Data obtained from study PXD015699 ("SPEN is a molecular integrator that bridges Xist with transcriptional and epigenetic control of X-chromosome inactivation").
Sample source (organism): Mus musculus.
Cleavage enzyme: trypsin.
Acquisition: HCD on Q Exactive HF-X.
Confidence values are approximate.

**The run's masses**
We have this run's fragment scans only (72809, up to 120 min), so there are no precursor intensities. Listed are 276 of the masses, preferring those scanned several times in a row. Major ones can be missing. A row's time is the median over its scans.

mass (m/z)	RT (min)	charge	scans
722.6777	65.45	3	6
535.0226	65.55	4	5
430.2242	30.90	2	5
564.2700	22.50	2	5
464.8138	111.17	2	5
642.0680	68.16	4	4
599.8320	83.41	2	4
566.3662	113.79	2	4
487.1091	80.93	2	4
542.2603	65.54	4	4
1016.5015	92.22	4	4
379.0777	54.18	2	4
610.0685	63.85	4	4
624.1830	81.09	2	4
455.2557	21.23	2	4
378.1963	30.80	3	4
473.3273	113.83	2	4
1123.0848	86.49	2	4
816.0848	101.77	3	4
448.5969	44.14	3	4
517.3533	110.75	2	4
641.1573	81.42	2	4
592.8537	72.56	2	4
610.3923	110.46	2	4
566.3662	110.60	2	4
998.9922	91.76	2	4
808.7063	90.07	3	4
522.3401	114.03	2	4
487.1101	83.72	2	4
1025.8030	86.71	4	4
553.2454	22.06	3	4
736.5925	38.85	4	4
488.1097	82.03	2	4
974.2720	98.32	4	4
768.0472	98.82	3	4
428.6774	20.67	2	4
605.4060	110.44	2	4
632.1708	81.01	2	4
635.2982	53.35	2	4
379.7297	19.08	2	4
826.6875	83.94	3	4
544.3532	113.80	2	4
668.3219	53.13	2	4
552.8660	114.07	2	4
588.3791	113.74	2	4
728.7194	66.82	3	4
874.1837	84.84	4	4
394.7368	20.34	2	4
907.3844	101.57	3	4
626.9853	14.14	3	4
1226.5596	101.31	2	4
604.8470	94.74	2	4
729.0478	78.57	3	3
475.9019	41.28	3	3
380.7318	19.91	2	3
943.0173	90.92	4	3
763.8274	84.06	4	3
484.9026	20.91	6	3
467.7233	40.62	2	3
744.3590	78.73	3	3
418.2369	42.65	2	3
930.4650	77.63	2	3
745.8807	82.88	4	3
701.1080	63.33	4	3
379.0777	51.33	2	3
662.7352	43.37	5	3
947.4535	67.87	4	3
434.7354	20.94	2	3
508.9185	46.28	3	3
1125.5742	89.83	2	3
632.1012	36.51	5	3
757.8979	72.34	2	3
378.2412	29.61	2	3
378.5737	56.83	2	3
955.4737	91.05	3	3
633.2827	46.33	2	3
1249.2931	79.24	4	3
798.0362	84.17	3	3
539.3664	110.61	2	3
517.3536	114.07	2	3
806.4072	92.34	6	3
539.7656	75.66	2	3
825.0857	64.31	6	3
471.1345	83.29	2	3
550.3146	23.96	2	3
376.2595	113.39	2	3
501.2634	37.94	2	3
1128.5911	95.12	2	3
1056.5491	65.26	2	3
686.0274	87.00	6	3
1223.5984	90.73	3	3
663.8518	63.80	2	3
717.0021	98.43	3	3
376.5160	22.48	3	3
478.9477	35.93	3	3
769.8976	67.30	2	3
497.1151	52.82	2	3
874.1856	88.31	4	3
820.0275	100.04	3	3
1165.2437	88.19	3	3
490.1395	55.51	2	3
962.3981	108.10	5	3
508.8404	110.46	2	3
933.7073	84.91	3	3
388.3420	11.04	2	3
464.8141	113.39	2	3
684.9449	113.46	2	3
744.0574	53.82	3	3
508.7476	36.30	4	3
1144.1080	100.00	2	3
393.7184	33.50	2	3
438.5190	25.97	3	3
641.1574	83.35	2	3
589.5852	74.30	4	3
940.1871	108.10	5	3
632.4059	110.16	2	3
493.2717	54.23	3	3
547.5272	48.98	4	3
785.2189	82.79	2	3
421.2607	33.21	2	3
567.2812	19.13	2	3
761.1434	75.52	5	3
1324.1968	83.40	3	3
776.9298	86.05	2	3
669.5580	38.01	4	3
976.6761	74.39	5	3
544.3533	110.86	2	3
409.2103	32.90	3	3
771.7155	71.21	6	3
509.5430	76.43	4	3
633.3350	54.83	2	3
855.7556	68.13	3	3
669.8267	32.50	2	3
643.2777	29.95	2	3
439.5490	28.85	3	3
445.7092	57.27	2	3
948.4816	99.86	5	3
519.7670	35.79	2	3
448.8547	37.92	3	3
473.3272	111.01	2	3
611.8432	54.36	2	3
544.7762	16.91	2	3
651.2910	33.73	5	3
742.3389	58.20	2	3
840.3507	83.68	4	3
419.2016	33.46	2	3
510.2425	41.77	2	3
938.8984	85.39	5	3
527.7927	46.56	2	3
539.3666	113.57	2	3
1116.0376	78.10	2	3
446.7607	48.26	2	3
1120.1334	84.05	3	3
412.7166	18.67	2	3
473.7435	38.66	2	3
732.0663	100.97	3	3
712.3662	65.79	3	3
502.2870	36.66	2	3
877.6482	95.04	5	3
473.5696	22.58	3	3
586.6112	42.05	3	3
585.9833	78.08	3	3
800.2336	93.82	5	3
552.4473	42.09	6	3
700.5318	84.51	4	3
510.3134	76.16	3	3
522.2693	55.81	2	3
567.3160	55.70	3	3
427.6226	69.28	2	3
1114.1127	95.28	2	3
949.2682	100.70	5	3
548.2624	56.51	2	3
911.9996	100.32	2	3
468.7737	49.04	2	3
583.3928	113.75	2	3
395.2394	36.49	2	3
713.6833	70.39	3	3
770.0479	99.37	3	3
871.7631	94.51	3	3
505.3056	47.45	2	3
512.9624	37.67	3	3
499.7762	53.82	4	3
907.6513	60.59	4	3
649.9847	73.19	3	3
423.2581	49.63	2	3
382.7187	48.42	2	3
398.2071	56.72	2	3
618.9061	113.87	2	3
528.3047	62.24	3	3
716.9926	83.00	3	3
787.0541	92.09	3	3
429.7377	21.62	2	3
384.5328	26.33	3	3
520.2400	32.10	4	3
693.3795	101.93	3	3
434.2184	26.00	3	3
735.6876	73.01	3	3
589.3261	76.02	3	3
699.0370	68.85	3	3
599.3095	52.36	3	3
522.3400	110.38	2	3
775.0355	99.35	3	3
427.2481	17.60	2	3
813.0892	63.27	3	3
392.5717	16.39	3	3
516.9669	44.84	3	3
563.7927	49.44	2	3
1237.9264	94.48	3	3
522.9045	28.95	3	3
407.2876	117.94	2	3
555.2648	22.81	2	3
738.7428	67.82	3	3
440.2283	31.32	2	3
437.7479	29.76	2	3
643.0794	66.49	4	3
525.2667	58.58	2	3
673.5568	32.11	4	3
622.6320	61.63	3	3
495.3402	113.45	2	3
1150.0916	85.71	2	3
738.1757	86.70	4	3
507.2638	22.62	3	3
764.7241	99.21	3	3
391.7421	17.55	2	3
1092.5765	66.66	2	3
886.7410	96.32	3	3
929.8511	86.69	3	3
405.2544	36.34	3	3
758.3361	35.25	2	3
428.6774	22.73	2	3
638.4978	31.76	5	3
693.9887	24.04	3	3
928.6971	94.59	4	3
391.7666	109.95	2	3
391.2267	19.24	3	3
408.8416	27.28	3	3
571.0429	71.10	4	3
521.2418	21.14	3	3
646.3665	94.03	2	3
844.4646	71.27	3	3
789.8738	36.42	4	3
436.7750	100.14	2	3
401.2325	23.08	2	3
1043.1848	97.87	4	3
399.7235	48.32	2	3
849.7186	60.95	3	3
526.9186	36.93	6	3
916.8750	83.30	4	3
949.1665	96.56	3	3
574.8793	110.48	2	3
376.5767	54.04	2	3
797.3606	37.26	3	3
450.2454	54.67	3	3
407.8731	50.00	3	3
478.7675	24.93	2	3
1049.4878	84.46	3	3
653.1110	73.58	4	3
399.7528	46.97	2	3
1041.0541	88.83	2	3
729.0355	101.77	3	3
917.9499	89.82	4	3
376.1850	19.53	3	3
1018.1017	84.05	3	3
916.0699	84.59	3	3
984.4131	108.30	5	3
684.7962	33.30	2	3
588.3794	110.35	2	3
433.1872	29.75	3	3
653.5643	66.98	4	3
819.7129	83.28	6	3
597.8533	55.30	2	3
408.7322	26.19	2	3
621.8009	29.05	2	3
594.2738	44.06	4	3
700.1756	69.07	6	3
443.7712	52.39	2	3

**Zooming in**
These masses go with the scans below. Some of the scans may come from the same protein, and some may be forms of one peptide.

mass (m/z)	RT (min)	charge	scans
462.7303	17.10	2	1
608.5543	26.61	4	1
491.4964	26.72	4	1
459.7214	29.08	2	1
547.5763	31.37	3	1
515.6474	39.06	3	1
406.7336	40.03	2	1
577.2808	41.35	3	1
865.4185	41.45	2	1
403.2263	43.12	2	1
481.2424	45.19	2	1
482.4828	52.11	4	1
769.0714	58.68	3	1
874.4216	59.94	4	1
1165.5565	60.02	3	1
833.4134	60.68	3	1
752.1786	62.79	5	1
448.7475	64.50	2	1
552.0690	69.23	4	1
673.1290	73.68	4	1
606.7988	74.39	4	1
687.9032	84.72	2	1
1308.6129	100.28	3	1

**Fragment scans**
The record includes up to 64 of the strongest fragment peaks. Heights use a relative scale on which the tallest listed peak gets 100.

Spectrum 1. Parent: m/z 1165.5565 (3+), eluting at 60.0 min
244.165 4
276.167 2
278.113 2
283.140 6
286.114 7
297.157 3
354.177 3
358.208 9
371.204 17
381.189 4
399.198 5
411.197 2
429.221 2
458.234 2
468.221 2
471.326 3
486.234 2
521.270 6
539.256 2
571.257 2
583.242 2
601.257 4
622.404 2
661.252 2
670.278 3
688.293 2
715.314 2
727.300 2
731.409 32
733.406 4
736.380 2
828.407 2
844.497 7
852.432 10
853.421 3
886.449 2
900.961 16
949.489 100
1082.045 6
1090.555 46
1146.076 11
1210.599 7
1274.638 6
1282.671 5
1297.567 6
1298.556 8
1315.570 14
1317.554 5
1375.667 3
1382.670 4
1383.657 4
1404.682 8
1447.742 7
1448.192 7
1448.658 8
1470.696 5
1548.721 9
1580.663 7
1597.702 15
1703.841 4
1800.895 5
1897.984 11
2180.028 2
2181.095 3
Leading candidate: GGGGGISDSGWQQQPGQPPPHSTWNHLPLYGGPK
Assignment confidence: probable
Annotated peaks:
ion	m/z
y17²⁺	949.489
y20²⁺	1090.555
y7	731.409
a6	371.204
y16²⁺	900.961
b17	1597.702
b14	1315.570
y17	1897.984
y21-NH3²⁺	1146.076
y15²⁺	852.432
y4	358.208
y28²⁺	1548.721
b14-NH3	1298.556
b5	286.114
y8	844.497
b17-NH3	1580.663
y20-NH3²⁺	1082.045
b14-H2O	1297.567
y5	521.270
int. QPG	283.140
b6	399.198
y16	1800.895
b8	601.257
y15	1703.841
b6-H2O	381.189
y2	244.165
y24²⁺	1375.667
int. QQP	354.177
b9-H2O	670.278
b7	486.234
int. PPPH	429.221
b8-H2O	583.242
int. YGG	278.113
a7	458.234
b9	688.293
b10-H2O	727.300
int. QQPG	411.197
b7-H2O	468.221

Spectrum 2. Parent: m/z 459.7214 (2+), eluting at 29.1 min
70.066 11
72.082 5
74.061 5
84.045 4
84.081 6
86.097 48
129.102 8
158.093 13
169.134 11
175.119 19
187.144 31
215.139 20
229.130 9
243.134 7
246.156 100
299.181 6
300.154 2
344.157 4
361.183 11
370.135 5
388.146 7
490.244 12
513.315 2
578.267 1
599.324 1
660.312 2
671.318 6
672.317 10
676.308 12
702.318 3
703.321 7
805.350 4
Leading candidate: LEGEPSMR
Assignment confidence: secure
Annotated peaks:
ion	m/z
L/I immonium	86.097
a2	215.139
y1	175.119
y1-NH3	158.093
y6	676.308
y4	490.244
P immonium	70.066
b2	243.134
E-H2O immonium	84.045
y7	805.350
b3	300.154

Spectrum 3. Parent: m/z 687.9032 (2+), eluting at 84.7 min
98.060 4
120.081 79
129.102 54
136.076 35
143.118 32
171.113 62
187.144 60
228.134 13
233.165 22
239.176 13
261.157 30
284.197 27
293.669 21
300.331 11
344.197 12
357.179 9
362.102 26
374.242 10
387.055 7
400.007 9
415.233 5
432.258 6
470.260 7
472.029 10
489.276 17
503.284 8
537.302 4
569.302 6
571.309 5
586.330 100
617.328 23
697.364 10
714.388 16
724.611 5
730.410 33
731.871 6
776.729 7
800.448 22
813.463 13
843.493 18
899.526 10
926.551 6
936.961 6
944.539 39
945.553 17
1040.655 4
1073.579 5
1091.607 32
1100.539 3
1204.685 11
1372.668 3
Leading candidate: VAIFTLINEINK
Assignment confidence: secure
Annotated peaks:
ion	m/z
F immonium	120.081
b2	171.113
y1-H2O	129.102
y8	944.539
y6	730.410
a2	143.118
y9	1091.607
y2	261.157
b3	284.197
y5	617.328
y7	843.493
int. IN	228.134
y10	1204.685
y3	374.242
int. INE	357.179
y4	503.284
int. LINE	470.260
y9-H2O	1073.579
y9-H2O²⁺	537.302

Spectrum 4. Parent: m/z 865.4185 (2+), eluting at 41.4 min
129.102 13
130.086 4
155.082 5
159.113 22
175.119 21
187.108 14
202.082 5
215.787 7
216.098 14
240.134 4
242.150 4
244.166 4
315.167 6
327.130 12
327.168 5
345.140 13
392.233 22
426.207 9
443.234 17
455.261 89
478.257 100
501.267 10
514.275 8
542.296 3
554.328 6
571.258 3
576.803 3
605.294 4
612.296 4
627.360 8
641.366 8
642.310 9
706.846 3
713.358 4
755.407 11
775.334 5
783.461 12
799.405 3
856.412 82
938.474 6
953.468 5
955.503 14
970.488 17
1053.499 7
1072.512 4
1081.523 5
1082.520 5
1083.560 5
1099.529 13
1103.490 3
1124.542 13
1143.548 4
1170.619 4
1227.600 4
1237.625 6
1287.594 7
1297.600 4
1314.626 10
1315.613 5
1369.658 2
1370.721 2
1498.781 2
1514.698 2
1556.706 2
Leading candidate: ESQMLADGDRLAPNGR
Assignment confidence: probable
Annotated peaks:
ion	m/z
y9²⁺	478.257
parent-H2O²⁺	856.412
y1	175.119
y4	443.234
int. SQ	216.098
y9	955.503
b3	345.140
y11-NH3	1124.542
y7	783.461
b3-H2O	327.130
y4-NH3	426.207
y6	627.360
y5	514.275
b12	1287.594
y10-NH3	1053.499
y9-NH3	938.474
y12-NH3	1237.625
b7	775.334
b5-H2O	571.258
b10	1103.490

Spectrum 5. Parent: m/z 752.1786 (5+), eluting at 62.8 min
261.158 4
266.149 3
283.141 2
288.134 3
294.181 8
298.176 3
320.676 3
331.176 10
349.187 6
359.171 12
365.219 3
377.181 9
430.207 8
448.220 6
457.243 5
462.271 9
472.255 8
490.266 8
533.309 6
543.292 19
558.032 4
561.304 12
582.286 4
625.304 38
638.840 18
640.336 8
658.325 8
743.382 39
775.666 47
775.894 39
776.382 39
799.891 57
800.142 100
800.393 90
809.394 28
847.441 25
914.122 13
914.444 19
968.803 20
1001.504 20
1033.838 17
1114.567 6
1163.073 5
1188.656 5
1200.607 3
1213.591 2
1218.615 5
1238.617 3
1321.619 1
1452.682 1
Leading candidate: AGTFIAPPVYSNITPYQSHLRS(ph)PVRLADHPSER
Assignment confidence: favoured
Alternatives: AGTFIAPPVYSNITPYQS(ph)HLRSPVRLADHPSER (outside chance)
Annotated peaks (top candidate):
ion	m/z
y13²⁺	800.393
y5	625.304
y20³⁺	809.394
y25³⁺	1001.504
b6-H2O	543.292
y11²⁺	638.840
y26³⁺	1033.838
y23³⁺	914.122
b4-H2O	359.171
b6	561.304
b4	377.181
a5	462.271
b5-H2O	472.255
b5	490.266
int. PPV	294.181
a4	349.187
a6	533.309
y19²⁺	1163.073
int. PPVY	457.243
b12	1218.615
int. APPV	365.219
b12-H2O	1200.607
int. APP	266.149
y20²⁺	1213.591

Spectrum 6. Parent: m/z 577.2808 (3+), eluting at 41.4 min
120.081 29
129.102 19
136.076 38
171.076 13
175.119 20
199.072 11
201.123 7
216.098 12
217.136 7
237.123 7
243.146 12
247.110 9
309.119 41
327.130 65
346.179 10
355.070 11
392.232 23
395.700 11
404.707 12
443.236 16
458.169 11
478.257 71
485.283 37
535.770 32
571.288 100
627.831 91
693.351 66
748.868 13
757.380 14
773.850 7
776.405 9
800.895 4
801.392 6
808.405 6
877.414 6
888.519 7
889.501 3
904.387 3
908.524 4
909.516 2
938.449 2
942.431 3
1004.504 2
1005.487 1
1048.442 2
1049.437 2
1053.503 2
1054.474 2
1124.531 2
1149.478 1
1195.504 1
Same neutral mass as scan 4, in a different charge state and at about the same time. The peaks in common include scan 4's y1, y4 and y9²⁺.
Leading candidate: ESQMLADGDRLAPNGR
Assignment confidence: secure
Annotated peaks:
ion	m/z
y11²⁺	571.288
y12²⁺	627.831
y9²⁺	478.257
y13²⁺	693.351
b3-H2O	327.130
y10²⁺	535.770
y7²⁺	392.232
y1	175.119
y4	443.236
y14²⁺	757.380
y14-NH3²⁺	748.868
int. SQ	216.098
b2-H2O	199.072
b4-H2O	458.169
y3	346.179
y15²⁺ 13C	801.392
y15²⁺	800.895
y10-NH3	1053.503

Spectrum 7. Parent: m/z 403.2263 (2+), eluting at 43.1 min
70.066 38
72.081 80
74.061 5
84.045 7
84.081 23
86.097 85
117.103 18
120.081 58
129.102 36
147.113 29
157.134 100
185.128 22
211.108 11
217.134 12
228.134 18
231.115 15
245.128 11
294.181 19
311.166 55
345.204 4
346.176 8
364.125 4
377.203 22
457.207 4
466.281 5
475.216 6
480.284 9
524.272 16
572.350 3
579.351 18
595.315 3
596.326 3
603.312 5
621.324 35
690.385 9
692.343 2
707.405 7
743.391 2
Leading candidate: ALPFTEK
Assignment confidence: probable
Annotated peaks:
ion	m/z
a2	157.134
L/I immonium	86.097
F immonium	120.081
y5²⁺	311.166
P immonium	70.066
y1-H2O	129.102
y5	621.324
y1	147.113
K-NH3 immonium	84.081
y3	377.203
b2	185.128
y4	524.272
int. PF-CO	217.134
int. PF	245.128
int. PFT	346.176
E-H2O immonium	84.045
int. PFTE	475.216
T immonium	74.061
y5-H2O	603.312

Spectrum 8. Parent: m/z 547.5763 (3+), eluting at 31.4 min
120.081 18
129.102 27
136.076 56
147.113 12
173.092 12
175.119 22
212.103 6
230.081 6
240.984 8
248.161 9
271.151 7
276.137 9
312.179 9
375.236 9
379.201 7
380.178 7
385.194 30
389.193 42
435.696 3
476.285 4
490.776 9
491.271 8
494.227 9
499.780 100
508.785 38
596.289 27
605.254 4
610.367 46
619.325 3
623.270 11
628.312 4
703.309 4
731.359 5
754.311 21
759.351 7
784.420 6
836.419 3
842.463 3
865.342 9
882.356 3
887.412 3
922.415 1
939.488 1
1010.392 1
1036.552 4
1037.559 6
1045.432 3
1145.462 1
Leading candidate: NRNPNYQMEDMTK
Assignment confidence: secure
Annotated peaks:
ion	m/z
Y immonium	136.076
b3	385.194
y1-H2O	129.102
b5	596.289
y6	754.311
y1	147.113
y5	623.270
y4	494.227
y7-NH3	865.342
y2	248.161
b6²⁺	380.178
y3	379.201
b6	759.351
b2	271.151
a6	731.359
y5-H2O	605.254
b7-NH3²⁺	435.696
b7	887.412
y8	1045.432

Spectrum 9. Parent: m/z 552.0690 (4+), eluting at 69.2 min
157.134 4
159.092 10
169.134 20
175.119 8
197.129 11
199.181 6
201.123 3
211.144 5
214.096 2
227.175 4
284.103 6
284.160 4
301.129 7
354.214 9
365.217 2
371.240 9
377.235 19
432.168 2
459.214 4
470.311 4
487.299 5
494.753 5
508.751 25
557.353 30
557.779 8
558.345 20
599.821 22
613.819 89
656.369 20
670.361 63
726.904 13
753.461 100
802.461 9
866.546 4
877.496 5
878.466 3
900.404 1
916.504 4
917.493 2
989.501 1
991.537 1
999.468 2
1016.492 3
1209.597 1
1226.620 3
Leading candidate: RAREESGMVPLIIPVSVPVR
Assignment confidence: probable
Annotated peaks:
ion	m/z
y7	753.461
b11²⁺	613.819
b12²⁺	670.361
b9²⁺	508.751
int. VP-CO	169.134
y7²⁺	377.235
b13²⁺	726.904
int. VP	197.129
y3	371.240
y3-NH3	354.214
y1	175.119
int. LI-CO	199.181
int. PL	211.144
b8²⁺	459.214
int. LI	227.175
int. PVS	284.160
y8	866.546
y4	470.311
b11	1226.620
b9	1016.492
b9-NH3	999.468
b8-NH3	900.404
b11-NH3	1209.597

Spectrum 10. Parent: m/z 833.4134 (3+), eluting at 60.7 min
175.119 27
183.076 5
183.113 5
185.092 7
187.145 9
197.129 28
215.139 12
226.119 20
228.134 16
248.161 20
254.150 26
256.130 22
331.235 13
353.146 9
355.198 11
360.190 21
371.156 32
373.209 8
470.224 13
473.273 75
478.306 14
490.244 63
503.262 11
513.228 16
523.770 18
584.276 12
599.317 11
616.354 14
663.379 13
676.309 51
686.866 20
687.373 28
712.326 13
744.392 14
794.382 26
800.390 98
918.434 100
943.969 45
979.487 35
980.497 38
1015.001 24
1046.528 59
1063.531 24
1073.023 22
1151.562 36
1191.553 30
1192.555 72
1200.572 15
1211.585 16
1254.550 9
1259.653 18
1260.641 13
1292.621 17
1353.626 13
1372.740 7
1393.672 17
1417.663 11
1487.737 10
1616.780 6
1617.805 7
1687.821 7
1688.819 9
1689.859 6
Compared with scan 2, the neutral mass is about 1579.79 Da heavier. Shared peaks include that scan's y1, y4 and y6.
Leading candidate: VPGTDAAAQAEDLNVKLEGEPSMR
Assignment confidence: secure
Annotated peaks:
ion	m/z
y8	918.434
y14-NH3²⁺	800.390
y4	490.244
y9	1046.528
y6	676.309
y17²⁺	943.969
y22²⁺	1151.562
y18²⁺	979.487
int. PGTD	371.156
y23-NH3²⁺	1191.553
b2	197.129
y12²⁺ 13C	687.373
y1	175.119
b3	254.150
y19²⁺	1015.001
int. PGT	256.130
y12²⁺	686.866
y11	1259.653
y9²⁺	523.770
int. LN	228.134
int. PGTDAA	513.228
b5	470.224
b14	1353.626
b4	355.198
y13	1487.737
y15 13C	1688.819
y15	1687.821
int. PS	185.092
y12	1372.740
y14	1616.780

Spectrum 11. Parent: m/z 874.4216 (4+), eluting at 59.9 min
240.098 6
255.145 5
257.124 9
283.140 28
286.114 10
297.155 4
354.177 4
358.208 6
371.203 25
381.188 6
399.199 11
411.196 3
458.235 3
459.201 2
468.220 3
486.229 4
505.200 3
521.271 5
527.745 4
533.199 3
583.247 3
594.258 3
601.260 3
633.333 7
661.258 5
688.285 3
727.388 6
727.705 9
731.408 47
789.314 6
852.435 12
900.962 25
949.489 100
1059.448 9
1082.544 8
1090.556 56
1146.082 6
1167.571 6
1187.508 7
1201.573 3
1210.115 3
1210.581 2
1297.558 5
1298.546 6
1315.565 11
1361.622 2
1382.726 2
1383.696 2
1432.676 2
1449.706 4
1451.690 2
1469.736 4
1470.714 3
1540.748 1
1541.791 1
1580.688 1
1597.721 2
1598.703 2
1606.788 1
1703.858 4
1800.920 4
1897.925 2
The same neutral mass as scan 1, in a different charge state and at about the same time. Shared peaks include that scan's y5, y7, y15, y15²⁺, y16, y16²⁺, y17²⁺ and y20²⁺.
Leading candidate: GGGGGISDSGWQQQPGQPPPHSTWNHLPLYGGPK
Assignment confidence: secure
Annotated peaks:
ion	m/z
y17²⁺	949.489
y20²⁺	1090.556
y7	731.408
int. QPG	283.140
y16²⁺	900.962
a6	371.203
y15²⁺	852.435
b6	399.199
b14	1315.565
b5	286.114
int. QQ	257.124
b12	1059.448
b13	1187.508
y17³⁺	633.333
y4	358.208
b6-H2O	381.188
y21-NH3²⁺	1146.082
b14-NH3	1298.546
b14-H2O	1297.558
y5	521.271
y15	1703.858
int. QQP	354.177
y16	1800.920
b7	486.229
b8	601.260
b9	688.285
b7-H2O	468.220
a7	458.235
int. QQPG	411.196
b8-H2O	583.247
y12	1382.726
int. SGWQ	459.201
b17-NH3	1580.688

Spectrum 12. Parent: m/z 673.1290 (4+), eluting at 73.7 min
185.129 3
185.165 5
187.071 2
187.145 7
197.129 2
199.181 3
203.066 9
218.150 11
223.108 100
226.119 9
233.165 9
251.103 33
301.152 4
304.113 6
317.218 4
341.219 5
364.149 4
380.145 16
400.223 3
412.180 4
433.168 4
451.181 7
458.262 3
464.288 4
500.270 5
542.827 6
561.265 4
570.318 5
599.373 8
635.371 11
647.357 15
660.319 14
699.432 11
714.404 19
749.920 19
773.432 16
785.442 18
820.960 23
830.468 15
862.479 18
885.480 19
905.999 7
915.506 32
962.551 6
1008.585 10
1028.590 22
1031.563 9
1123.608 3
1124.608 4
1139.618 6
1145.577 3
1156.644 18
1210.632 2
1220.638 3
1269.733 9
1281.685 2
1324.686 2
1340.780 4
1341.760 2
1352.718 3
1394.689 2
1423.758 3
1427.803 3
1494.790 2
Leading candidate: SDTLEKPLFNFSLITAGLRKPVDK
Assignment confidence: probable
Annotated peaks:
ion	m/z
b21-NH3²⁺	1156.644
y13²⁺	699.432
y18²⁺	1008.585
b2	203.066
y11²⁺	599.373
b3	304.113
y10²⁺	542.827
y4	458.262
b10	1145.577

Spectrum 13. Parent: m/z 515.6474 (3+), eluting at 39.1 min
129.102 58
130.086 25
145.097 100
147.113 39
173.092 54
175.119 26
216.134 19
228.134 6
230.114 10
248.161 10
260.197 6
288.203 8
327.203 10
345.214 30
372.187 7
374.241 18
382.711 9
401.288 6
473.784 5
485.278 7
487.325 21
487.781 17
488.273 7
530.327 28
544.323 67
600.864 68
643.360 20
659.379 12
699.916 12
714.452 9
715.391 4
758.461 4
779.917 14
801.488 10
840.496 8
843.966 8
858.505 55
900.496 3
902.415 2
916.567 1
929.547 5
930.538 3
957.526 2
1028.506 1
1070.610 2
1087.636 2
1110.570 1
Leading candidate: QRPRPEPLIIPTK
Assignment confidence: secure
Annotated peaks:
ion	m/z
b10²⁺	600.864
b9²⁺	544.323
y1-H2O	129.102
y1	147.113
y3	345.214
y1-NH3	130.086
b8²⁺	487.781
b12²⁺	699.916
y2	248.161
y3-H2O	327.203
b6²⁺	382.711
b9	1087.636
b9-NH3	1070.610
b8-NH3	957.526
Likely interfering peptide: TAGSQVINLK (2+), giving b2 173.092, b3 230.114, y2 260.197, y3 374.241, y4 487.325, y6 714.452, y7 801.488, y8 858.505, y9 929.547

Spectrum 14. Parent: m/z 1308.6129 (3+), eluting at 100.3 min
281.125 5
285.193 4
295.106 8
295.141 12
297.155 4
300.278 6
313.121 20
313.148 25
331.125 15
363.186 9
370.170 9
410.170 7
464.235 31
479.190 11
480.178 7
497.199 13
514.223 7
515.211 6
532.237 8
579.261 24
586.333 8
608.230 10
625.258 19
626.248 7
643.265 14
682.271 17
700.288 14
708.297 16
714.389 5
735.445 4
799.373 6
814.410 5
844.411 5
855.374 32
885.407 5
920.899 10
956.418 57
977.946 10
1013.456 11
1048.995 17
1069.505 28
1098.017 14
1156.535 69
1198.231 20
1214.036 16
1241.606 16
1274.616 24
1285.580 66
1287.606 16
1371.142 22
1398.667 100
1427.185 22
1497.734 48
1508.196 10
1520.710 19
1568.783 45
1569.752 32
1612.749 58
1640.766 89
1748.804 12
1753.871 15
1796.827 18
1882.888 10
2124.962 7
Leading candidate: ESNPSQGPSWLEENSRDQELAAVLESLTFEDTSEK isolated at M+1
Assignment confidence: probable
Annotated peaks:
ion	m/z
y12	1398.667
y29²⁺	1640.766
y10	1156.535
y11	1285.580
y8	956.418
y13	1497.734
y14	1568.783
y7	855.374
y4	464.235
y9	1069.505
int. PSQ	313.148
y5	579.261
y25²⁺	1427.185
y32³⁺	1198.231
b6-H2O	625.258
y32²⁺	1796.827
b7-H2O	682.271
y22²⁺	1241.606
y6	708.297
b3	331.125
b7	700.288
b6	643.265
b5-H2O	497.199
int. PSQ-H2O	295.141
int. PSQG	370.170
y3	363.186
b4-H2O	410.170
b6-NH3	626.248
b5	515.211
y5-H2O²⁺	281.125

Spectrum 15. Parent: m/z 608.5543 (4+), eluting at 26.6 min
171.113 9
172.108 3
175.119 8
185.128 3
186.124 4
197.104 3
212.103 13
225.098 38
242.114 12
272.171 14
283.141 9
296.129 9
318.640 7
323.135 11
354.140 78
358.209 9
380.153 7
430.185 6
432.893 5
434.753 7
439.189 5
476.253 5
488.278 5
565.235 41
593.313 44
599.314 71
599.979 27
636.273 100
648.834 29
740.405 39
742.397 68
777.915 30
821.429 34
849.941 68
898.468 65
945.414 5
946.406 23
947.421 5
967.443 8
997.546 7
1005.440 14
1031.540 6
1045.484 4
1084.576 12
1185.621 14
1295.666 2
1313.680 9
Leading candidate: SHEPNAPGSAGIQTSEKPREGPGK
Assignment confidence: secure
Annotated peaks:
ion	m/z
b6	636.273
b3	354.140
y18³⁺	599.314
y17²⁺	849.941
y14²⁺	742.397
y18²⁺	898.468
y11²⁺	593.313
b5	565.235
y7	740.405
b2	225.098
y16²⁺	821.429
y15²⁺	777.915
y12-NH3²⁺	648.834
y11	1185.621
b11	1005.440
int. PN	212.103
y10	1084.576
int. PGS	242.114
y12	1313.680
int. PNA	283.141
int. GI	171.113
y4	358.209
y9	997.546
b6²⁺	318.640
y8²⁺	434.753
b9-H2O²⁺	430.185
b9²⁺	439.189
y2-H2O	186.124
a2	197.104
y12-H2O	1295.666

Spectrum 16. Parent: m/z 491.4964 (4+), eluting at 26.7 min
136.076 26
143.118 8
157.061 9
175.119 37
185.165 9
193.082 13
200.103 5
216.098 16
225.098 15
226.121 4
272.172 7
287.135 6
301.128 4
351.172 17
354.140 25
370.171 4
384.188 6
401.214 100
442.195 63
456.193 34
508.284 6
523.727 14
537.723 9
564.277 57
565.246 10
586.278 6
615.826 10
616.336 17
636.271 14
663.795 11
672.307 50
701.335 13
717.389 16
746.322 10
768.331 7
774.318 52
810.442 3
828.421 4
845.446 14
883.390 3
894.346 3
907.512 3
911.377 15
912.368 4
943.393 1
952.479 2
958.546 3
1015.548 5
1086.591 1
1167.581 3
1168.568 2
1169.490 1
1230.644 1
Compared with scan 15, the neutral mass is about 468.23 Da lighter. The peaks in common include that scan's b2, b3 and b6. Shifted by that mass, divided by the ion's charge: that scan's y7 to 272.172 (y2 here), y10 to 616.336 (y5 here), y11 to 717.389 (y6 here), y12 to 845.446 (y7 here), y14²⁺ to 508.284 (y9²⁺ here).
Leading candidate: SHEPNAPGSAGIQTSEKPR
Assignment confidence: secure
Annotated peaks:
ion	m/z
y1	175.119
b3	354.140
y5	616.336
int. GSA	216.098
y6	717.389
b2	225.098
y7	845.446
b6	636.271
y12²⁺	615.826
y2	272.172
y9²⁺	508.284
y9	1015.548
int. APG	226.121
int. PGSAG	370.171
y7-NH3	828.421
y12	1230.644
y10	1086.591

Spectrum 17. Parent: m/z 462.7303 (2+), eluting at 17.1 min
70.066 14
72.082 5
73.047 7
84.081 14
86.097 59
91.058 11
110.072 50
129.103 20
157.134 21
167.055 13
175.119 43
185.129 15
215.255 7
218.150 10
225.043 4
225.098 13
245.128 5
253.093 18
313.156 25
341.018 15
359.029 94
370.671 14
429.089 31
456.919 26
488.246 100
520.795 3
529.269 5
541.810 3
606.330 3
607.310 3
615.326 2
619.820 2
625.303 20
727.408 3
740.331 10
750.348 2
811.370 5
Leading candidate: LADHPSER
Assignment confidence: secure
Annotated peaks:
ion	m/z
y4	488.246
L/I immonium	86.097
H immonium	110.072
y1	175.119
y5²⁺	313.156
a2	157.134
y5	625.303
int. DH	253.093
b2	185.129
y6²⁺	370.671
P immonium	70.066
int. DH-CO	225.098
y6	740.331
y7	811.370
b7	750.348

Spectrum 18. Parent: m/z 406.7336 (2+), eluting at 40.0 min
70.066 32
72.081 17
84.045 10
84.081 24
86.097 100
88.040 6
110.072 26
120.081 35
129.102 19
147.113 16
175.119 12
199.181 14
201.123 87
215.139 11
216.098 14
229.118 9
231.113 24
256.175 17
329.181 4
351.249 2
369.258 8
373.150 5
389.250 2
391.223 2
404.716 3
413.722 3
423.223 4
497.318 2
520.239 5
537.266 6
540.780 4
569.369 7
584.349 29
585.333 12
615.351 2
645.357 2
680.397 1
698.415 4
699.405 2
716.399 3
Leading candidate: DLSQLTK(+8)
Assignment confidence: uncertain
Annotated peaks:
ion	m/z
L/I immonium	86.097
a2	201.123
y5	584.349
y2	256.175
int. SQ	216.098
int. LT	215.139
Q-NH3 immonium	84.045
b2	229.118
y3	369.258
a1	88.040
int. LSQ	329.181
y4	497.318
y3-H2O	351.249

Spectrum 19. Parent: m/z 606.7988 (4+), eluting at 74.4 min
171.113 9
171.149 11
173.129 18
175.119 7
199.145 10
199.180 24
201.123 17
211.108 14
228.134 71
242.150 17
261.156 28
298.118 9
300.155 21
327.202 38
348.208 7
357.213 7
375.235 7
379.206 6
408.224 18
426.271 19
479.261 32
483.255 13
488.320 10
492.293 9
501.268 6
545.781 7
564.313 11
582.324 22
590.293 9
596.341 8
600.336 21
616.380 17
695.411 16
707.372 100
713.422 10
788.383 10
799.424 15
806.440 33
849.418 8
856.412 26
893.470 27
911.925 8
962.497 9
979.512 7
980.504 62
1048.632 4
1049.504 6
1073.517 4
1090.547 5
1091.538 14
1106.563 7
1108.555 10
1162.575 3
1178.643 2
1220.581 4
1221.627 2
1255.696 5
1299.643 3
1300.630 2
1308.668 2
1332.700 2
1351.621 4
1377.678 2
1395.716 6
Leading candidate: ADLVWQPWEHLESSWEKQR
Assignment confidence: probable
Annotated peaks:
ion	m/z
y13²⁺	856.412
b3	300.155
y14-NH3²⁺	911.925
y1	175.119
y8	1049.504
y10	1299.643
y9	1162.575
Likely interfering peptide: VQVVSSLQSSVVEAFNK (3+), giving b2 228.134, y2 261.156, b3 327.202, y3 408.224, b4 426.271, y4 479.261, b6 600.336, y6 707.372, b7 713.422, y7 806.440, y8 893.470, y9 980.504, y10 1108.555, y13 1395.716

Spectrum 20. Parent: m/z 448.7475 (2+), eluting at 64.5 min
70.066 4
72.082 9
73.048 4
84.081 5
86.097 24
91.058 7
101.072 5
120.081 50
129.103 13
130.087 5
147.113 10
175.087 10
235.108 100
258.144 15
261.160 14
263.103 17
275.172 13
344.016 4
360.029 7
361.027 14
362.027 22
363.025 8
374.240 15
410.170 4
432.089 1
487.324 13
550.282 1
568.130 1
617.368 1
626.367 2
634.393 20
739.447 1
Leading candidate: DFFLVQK
Assignment confidence: secure
Annotated peaks:
ion	m/z
a2	235.108
F immonium	120.081
L/I immonium	86.097
y5	634.393
b2	263.103
y3	374.240
y2-NH3	258.144
int. FL	261.160
y1-H2O	129.103
y2	275.172
y4	487.324
y1	147.113
V immonium	72.082
K-NH3 immonium	84.081
Q immonium	101.072
y1-NH3	130.087
b3	410.170
y5-NH3	617.368

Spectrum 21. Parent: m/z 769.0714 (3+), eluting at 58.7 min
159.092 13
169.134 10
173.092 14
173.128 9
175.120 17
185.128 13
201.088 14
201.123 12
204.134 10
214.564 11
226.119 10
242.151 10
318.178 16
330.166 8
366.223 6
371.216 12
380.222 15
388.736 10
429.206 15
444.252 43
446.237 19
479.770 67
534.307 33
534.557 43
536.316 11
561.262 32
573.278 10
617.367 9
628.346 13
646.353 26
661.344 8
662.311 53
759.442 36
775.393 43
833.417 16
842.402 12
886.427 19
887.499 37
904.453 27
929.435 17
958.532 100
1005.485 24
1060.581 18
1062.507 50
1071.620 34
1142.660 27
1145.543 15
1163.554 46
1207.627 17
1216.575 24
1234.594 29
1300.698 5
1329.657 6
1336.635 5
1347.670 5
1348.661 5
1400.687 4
Leading candidate: TRVTTSLQALATGTELTDQNGK
Assignment confidence: secure
Annotated peaks:
ion	m/z
b9	958.532
b9²⁺	479.770
y6	662.311
y10	1062.507
y11	1163.554
y7	775.393
b8²⁺	444.252
b8	887.499
b7	759.442
b10	1071.620
y5	561.262
y12	1234.594
b11	1142.660
b6	646.353
y12-H2O	1216.575
y9	1005.485
y4	446.237
y8-H2O	886.427
y3	318.178
y11-H2O	1145.543
b7²⁺	380.222
y4-NH3	429.206
int. AT	173.092
b6-H2O	628.346
int. AL	185.128
int. VT	201.123
b7-H2O²⁺	371.216
b10²⁺	536.316
y11-H2O²⁺	573.278
int. LQ	242.151
y2	204.134
int. VT-CO	173.128
int. LTD	330.166
y13-H2O	1329.657
y13	1347.670

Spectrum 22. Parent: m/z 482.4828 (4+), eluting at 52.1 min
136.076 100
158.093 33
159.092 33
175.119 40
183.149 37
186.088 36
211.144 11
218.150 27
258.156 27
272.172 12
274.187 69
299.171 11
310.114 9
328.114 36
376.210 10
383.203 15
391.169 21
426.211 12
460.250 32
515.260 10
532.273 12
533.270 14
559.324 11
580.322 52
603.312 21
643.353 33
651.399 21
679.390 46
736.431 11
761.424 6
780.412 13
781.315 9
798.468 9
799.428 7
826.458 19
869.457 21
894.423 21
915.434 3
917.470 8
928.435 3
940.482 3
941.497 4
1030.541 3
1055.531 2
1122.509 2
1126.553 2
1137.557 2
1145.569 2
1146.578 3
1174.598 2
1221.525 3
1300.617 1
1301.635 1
Leading candidate: HSQHYQIPDDFVADVR
Assignment confidence: probable
Annotated peaks:
ion	m/z
Y immonium	136.076
y2	274.187
y1	175.119
int. PDD	328.114
y1-NH3	158.093
y4	460.250
b7	894.423
b6²⁺	391.169
y5	559.324
b10	1221.525
y10	1146.578

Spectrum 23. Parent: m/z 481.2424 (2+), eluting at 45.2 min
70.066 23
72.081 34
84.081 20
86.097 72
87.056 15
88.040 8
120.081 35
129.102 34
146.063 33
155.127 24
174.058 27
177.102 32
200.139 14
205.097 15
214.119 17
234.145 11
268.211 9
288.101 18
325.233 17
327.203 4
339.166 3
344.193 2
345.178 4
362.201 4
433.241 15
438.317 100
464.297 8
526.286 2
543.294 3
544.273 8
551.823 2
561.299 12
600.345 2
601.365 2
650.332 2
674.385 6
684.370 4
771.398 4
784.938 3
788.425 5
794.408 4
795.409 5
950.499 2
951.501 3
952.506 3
Leading candidate: (ac)-MNLQAQSK
Assignment confidence: secure
Annotated peaks:
ion	m/z
L/I immonium	86.097
y1-H2O	129.102
a1	146.063
b1	174.058
K-NH3 immonium	84.081
b2	288.101
N immonium	87.056
y4	433.241
y5	561.299
y2	234.145
y5-NH3	544.273
y6	674.385
y7	788.425
y7-NH3	771.398
y3-NH3	345.178
y3	362.201
y5-H2O	543.294
y3-H2O	344.193

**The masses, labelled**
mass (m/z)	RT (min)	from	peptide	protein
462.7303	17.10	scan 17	LADHPSER	Mideas
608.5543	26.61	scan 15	SHEPNAPGSAGIQTSEKPREGPGK	Mideas
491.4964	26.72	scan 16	SHEPNAPGSAGIQTSEKPR	Mideas
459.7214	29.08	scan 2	LEGEPSMR	Mideas
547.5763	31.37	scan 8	NRNPNYQMEDMTK	Znf106
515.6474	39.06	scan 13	QRPRPEPLIIPTK	Mideas
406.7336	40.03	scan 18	DLSQLTK(+8) (uncertain)	Pygl (or a close relative), if the peptide is right
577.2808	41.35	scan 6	ESQMLADGDRLAPNGR	Mideas
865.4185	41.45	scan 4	ESQMLADGDRLAPNGR	Mideas
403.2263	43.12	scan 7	ALPFTEK	Mideas
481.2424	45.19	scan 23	(ac)-MNLQAQSK	Mideas
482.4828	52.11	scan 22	HSQHYQIPDDFVADVR	Trim33
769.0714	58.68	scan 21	TRVTTSLQALATGTELTDQNGK	Vrk3
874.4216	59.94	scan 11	GGGGGISDSGWQQQPGQPPPHSTWNHLPLYGGPK	Mideas
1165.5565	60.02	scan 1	GGGGGISDSGWQQQPGQPPPHSTWNHLPLYGGPK	Mideas
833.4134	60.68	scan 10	VPGTDAAAQAEDLNVKLEGEPSMR	Mideas
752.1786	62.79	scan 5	AGTFIAPPVYSNITPYQSHLRS(ph)PVRLADHPSER (uncertain)	Mideas, if the peptide is right
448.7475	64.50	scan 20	DFFLVQK	Mideas
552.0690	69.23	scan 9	RAREESGMVPLIIPVSVPVR	Mideas
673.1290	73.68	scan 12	SDTLEKPLFNFSLITAGLRKPVDK	Znf106
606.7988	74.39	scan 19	ADLVWQPWEHLESSWEKQR	Mideas
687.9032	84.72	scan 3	VAIFTLINEINK	Trim33
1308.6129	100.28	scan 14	ESNPSQGPSWLEENSRDQELAAVLESLTFEDTSEK isolated at M+1	Zscan10

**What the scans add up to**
- Scans 1, 2, 4, 6, 7, 9, 10, 11, 13, 15, 16, 17, 19, 20 and 23: 13 peptides of Mitotic deacetylase associated SANT domain protein (Mideas, E9Q2I4). These scans cover residues 1-8, 113-146, 401-416, 507-526, 567-590, 594-606, 632-639, 741-759, 843-849, 980-1003 and 1007-1013 of its 1089 residues. Scan 5 may belong here too.
- Scans 3 and 22: 2 peptides of E3 ubiquitin-protein ligase TRIM33 (Trim33, Q99PP7). These scans cover residues 380-391 and 1029-1044 of its 1142 residues.
- Scans 8 and 12: 2 peptides of Zinc finger protein 106 (Znf106, O88466). These scans cover residues 271-283 and 391-414 of its 1888 residues.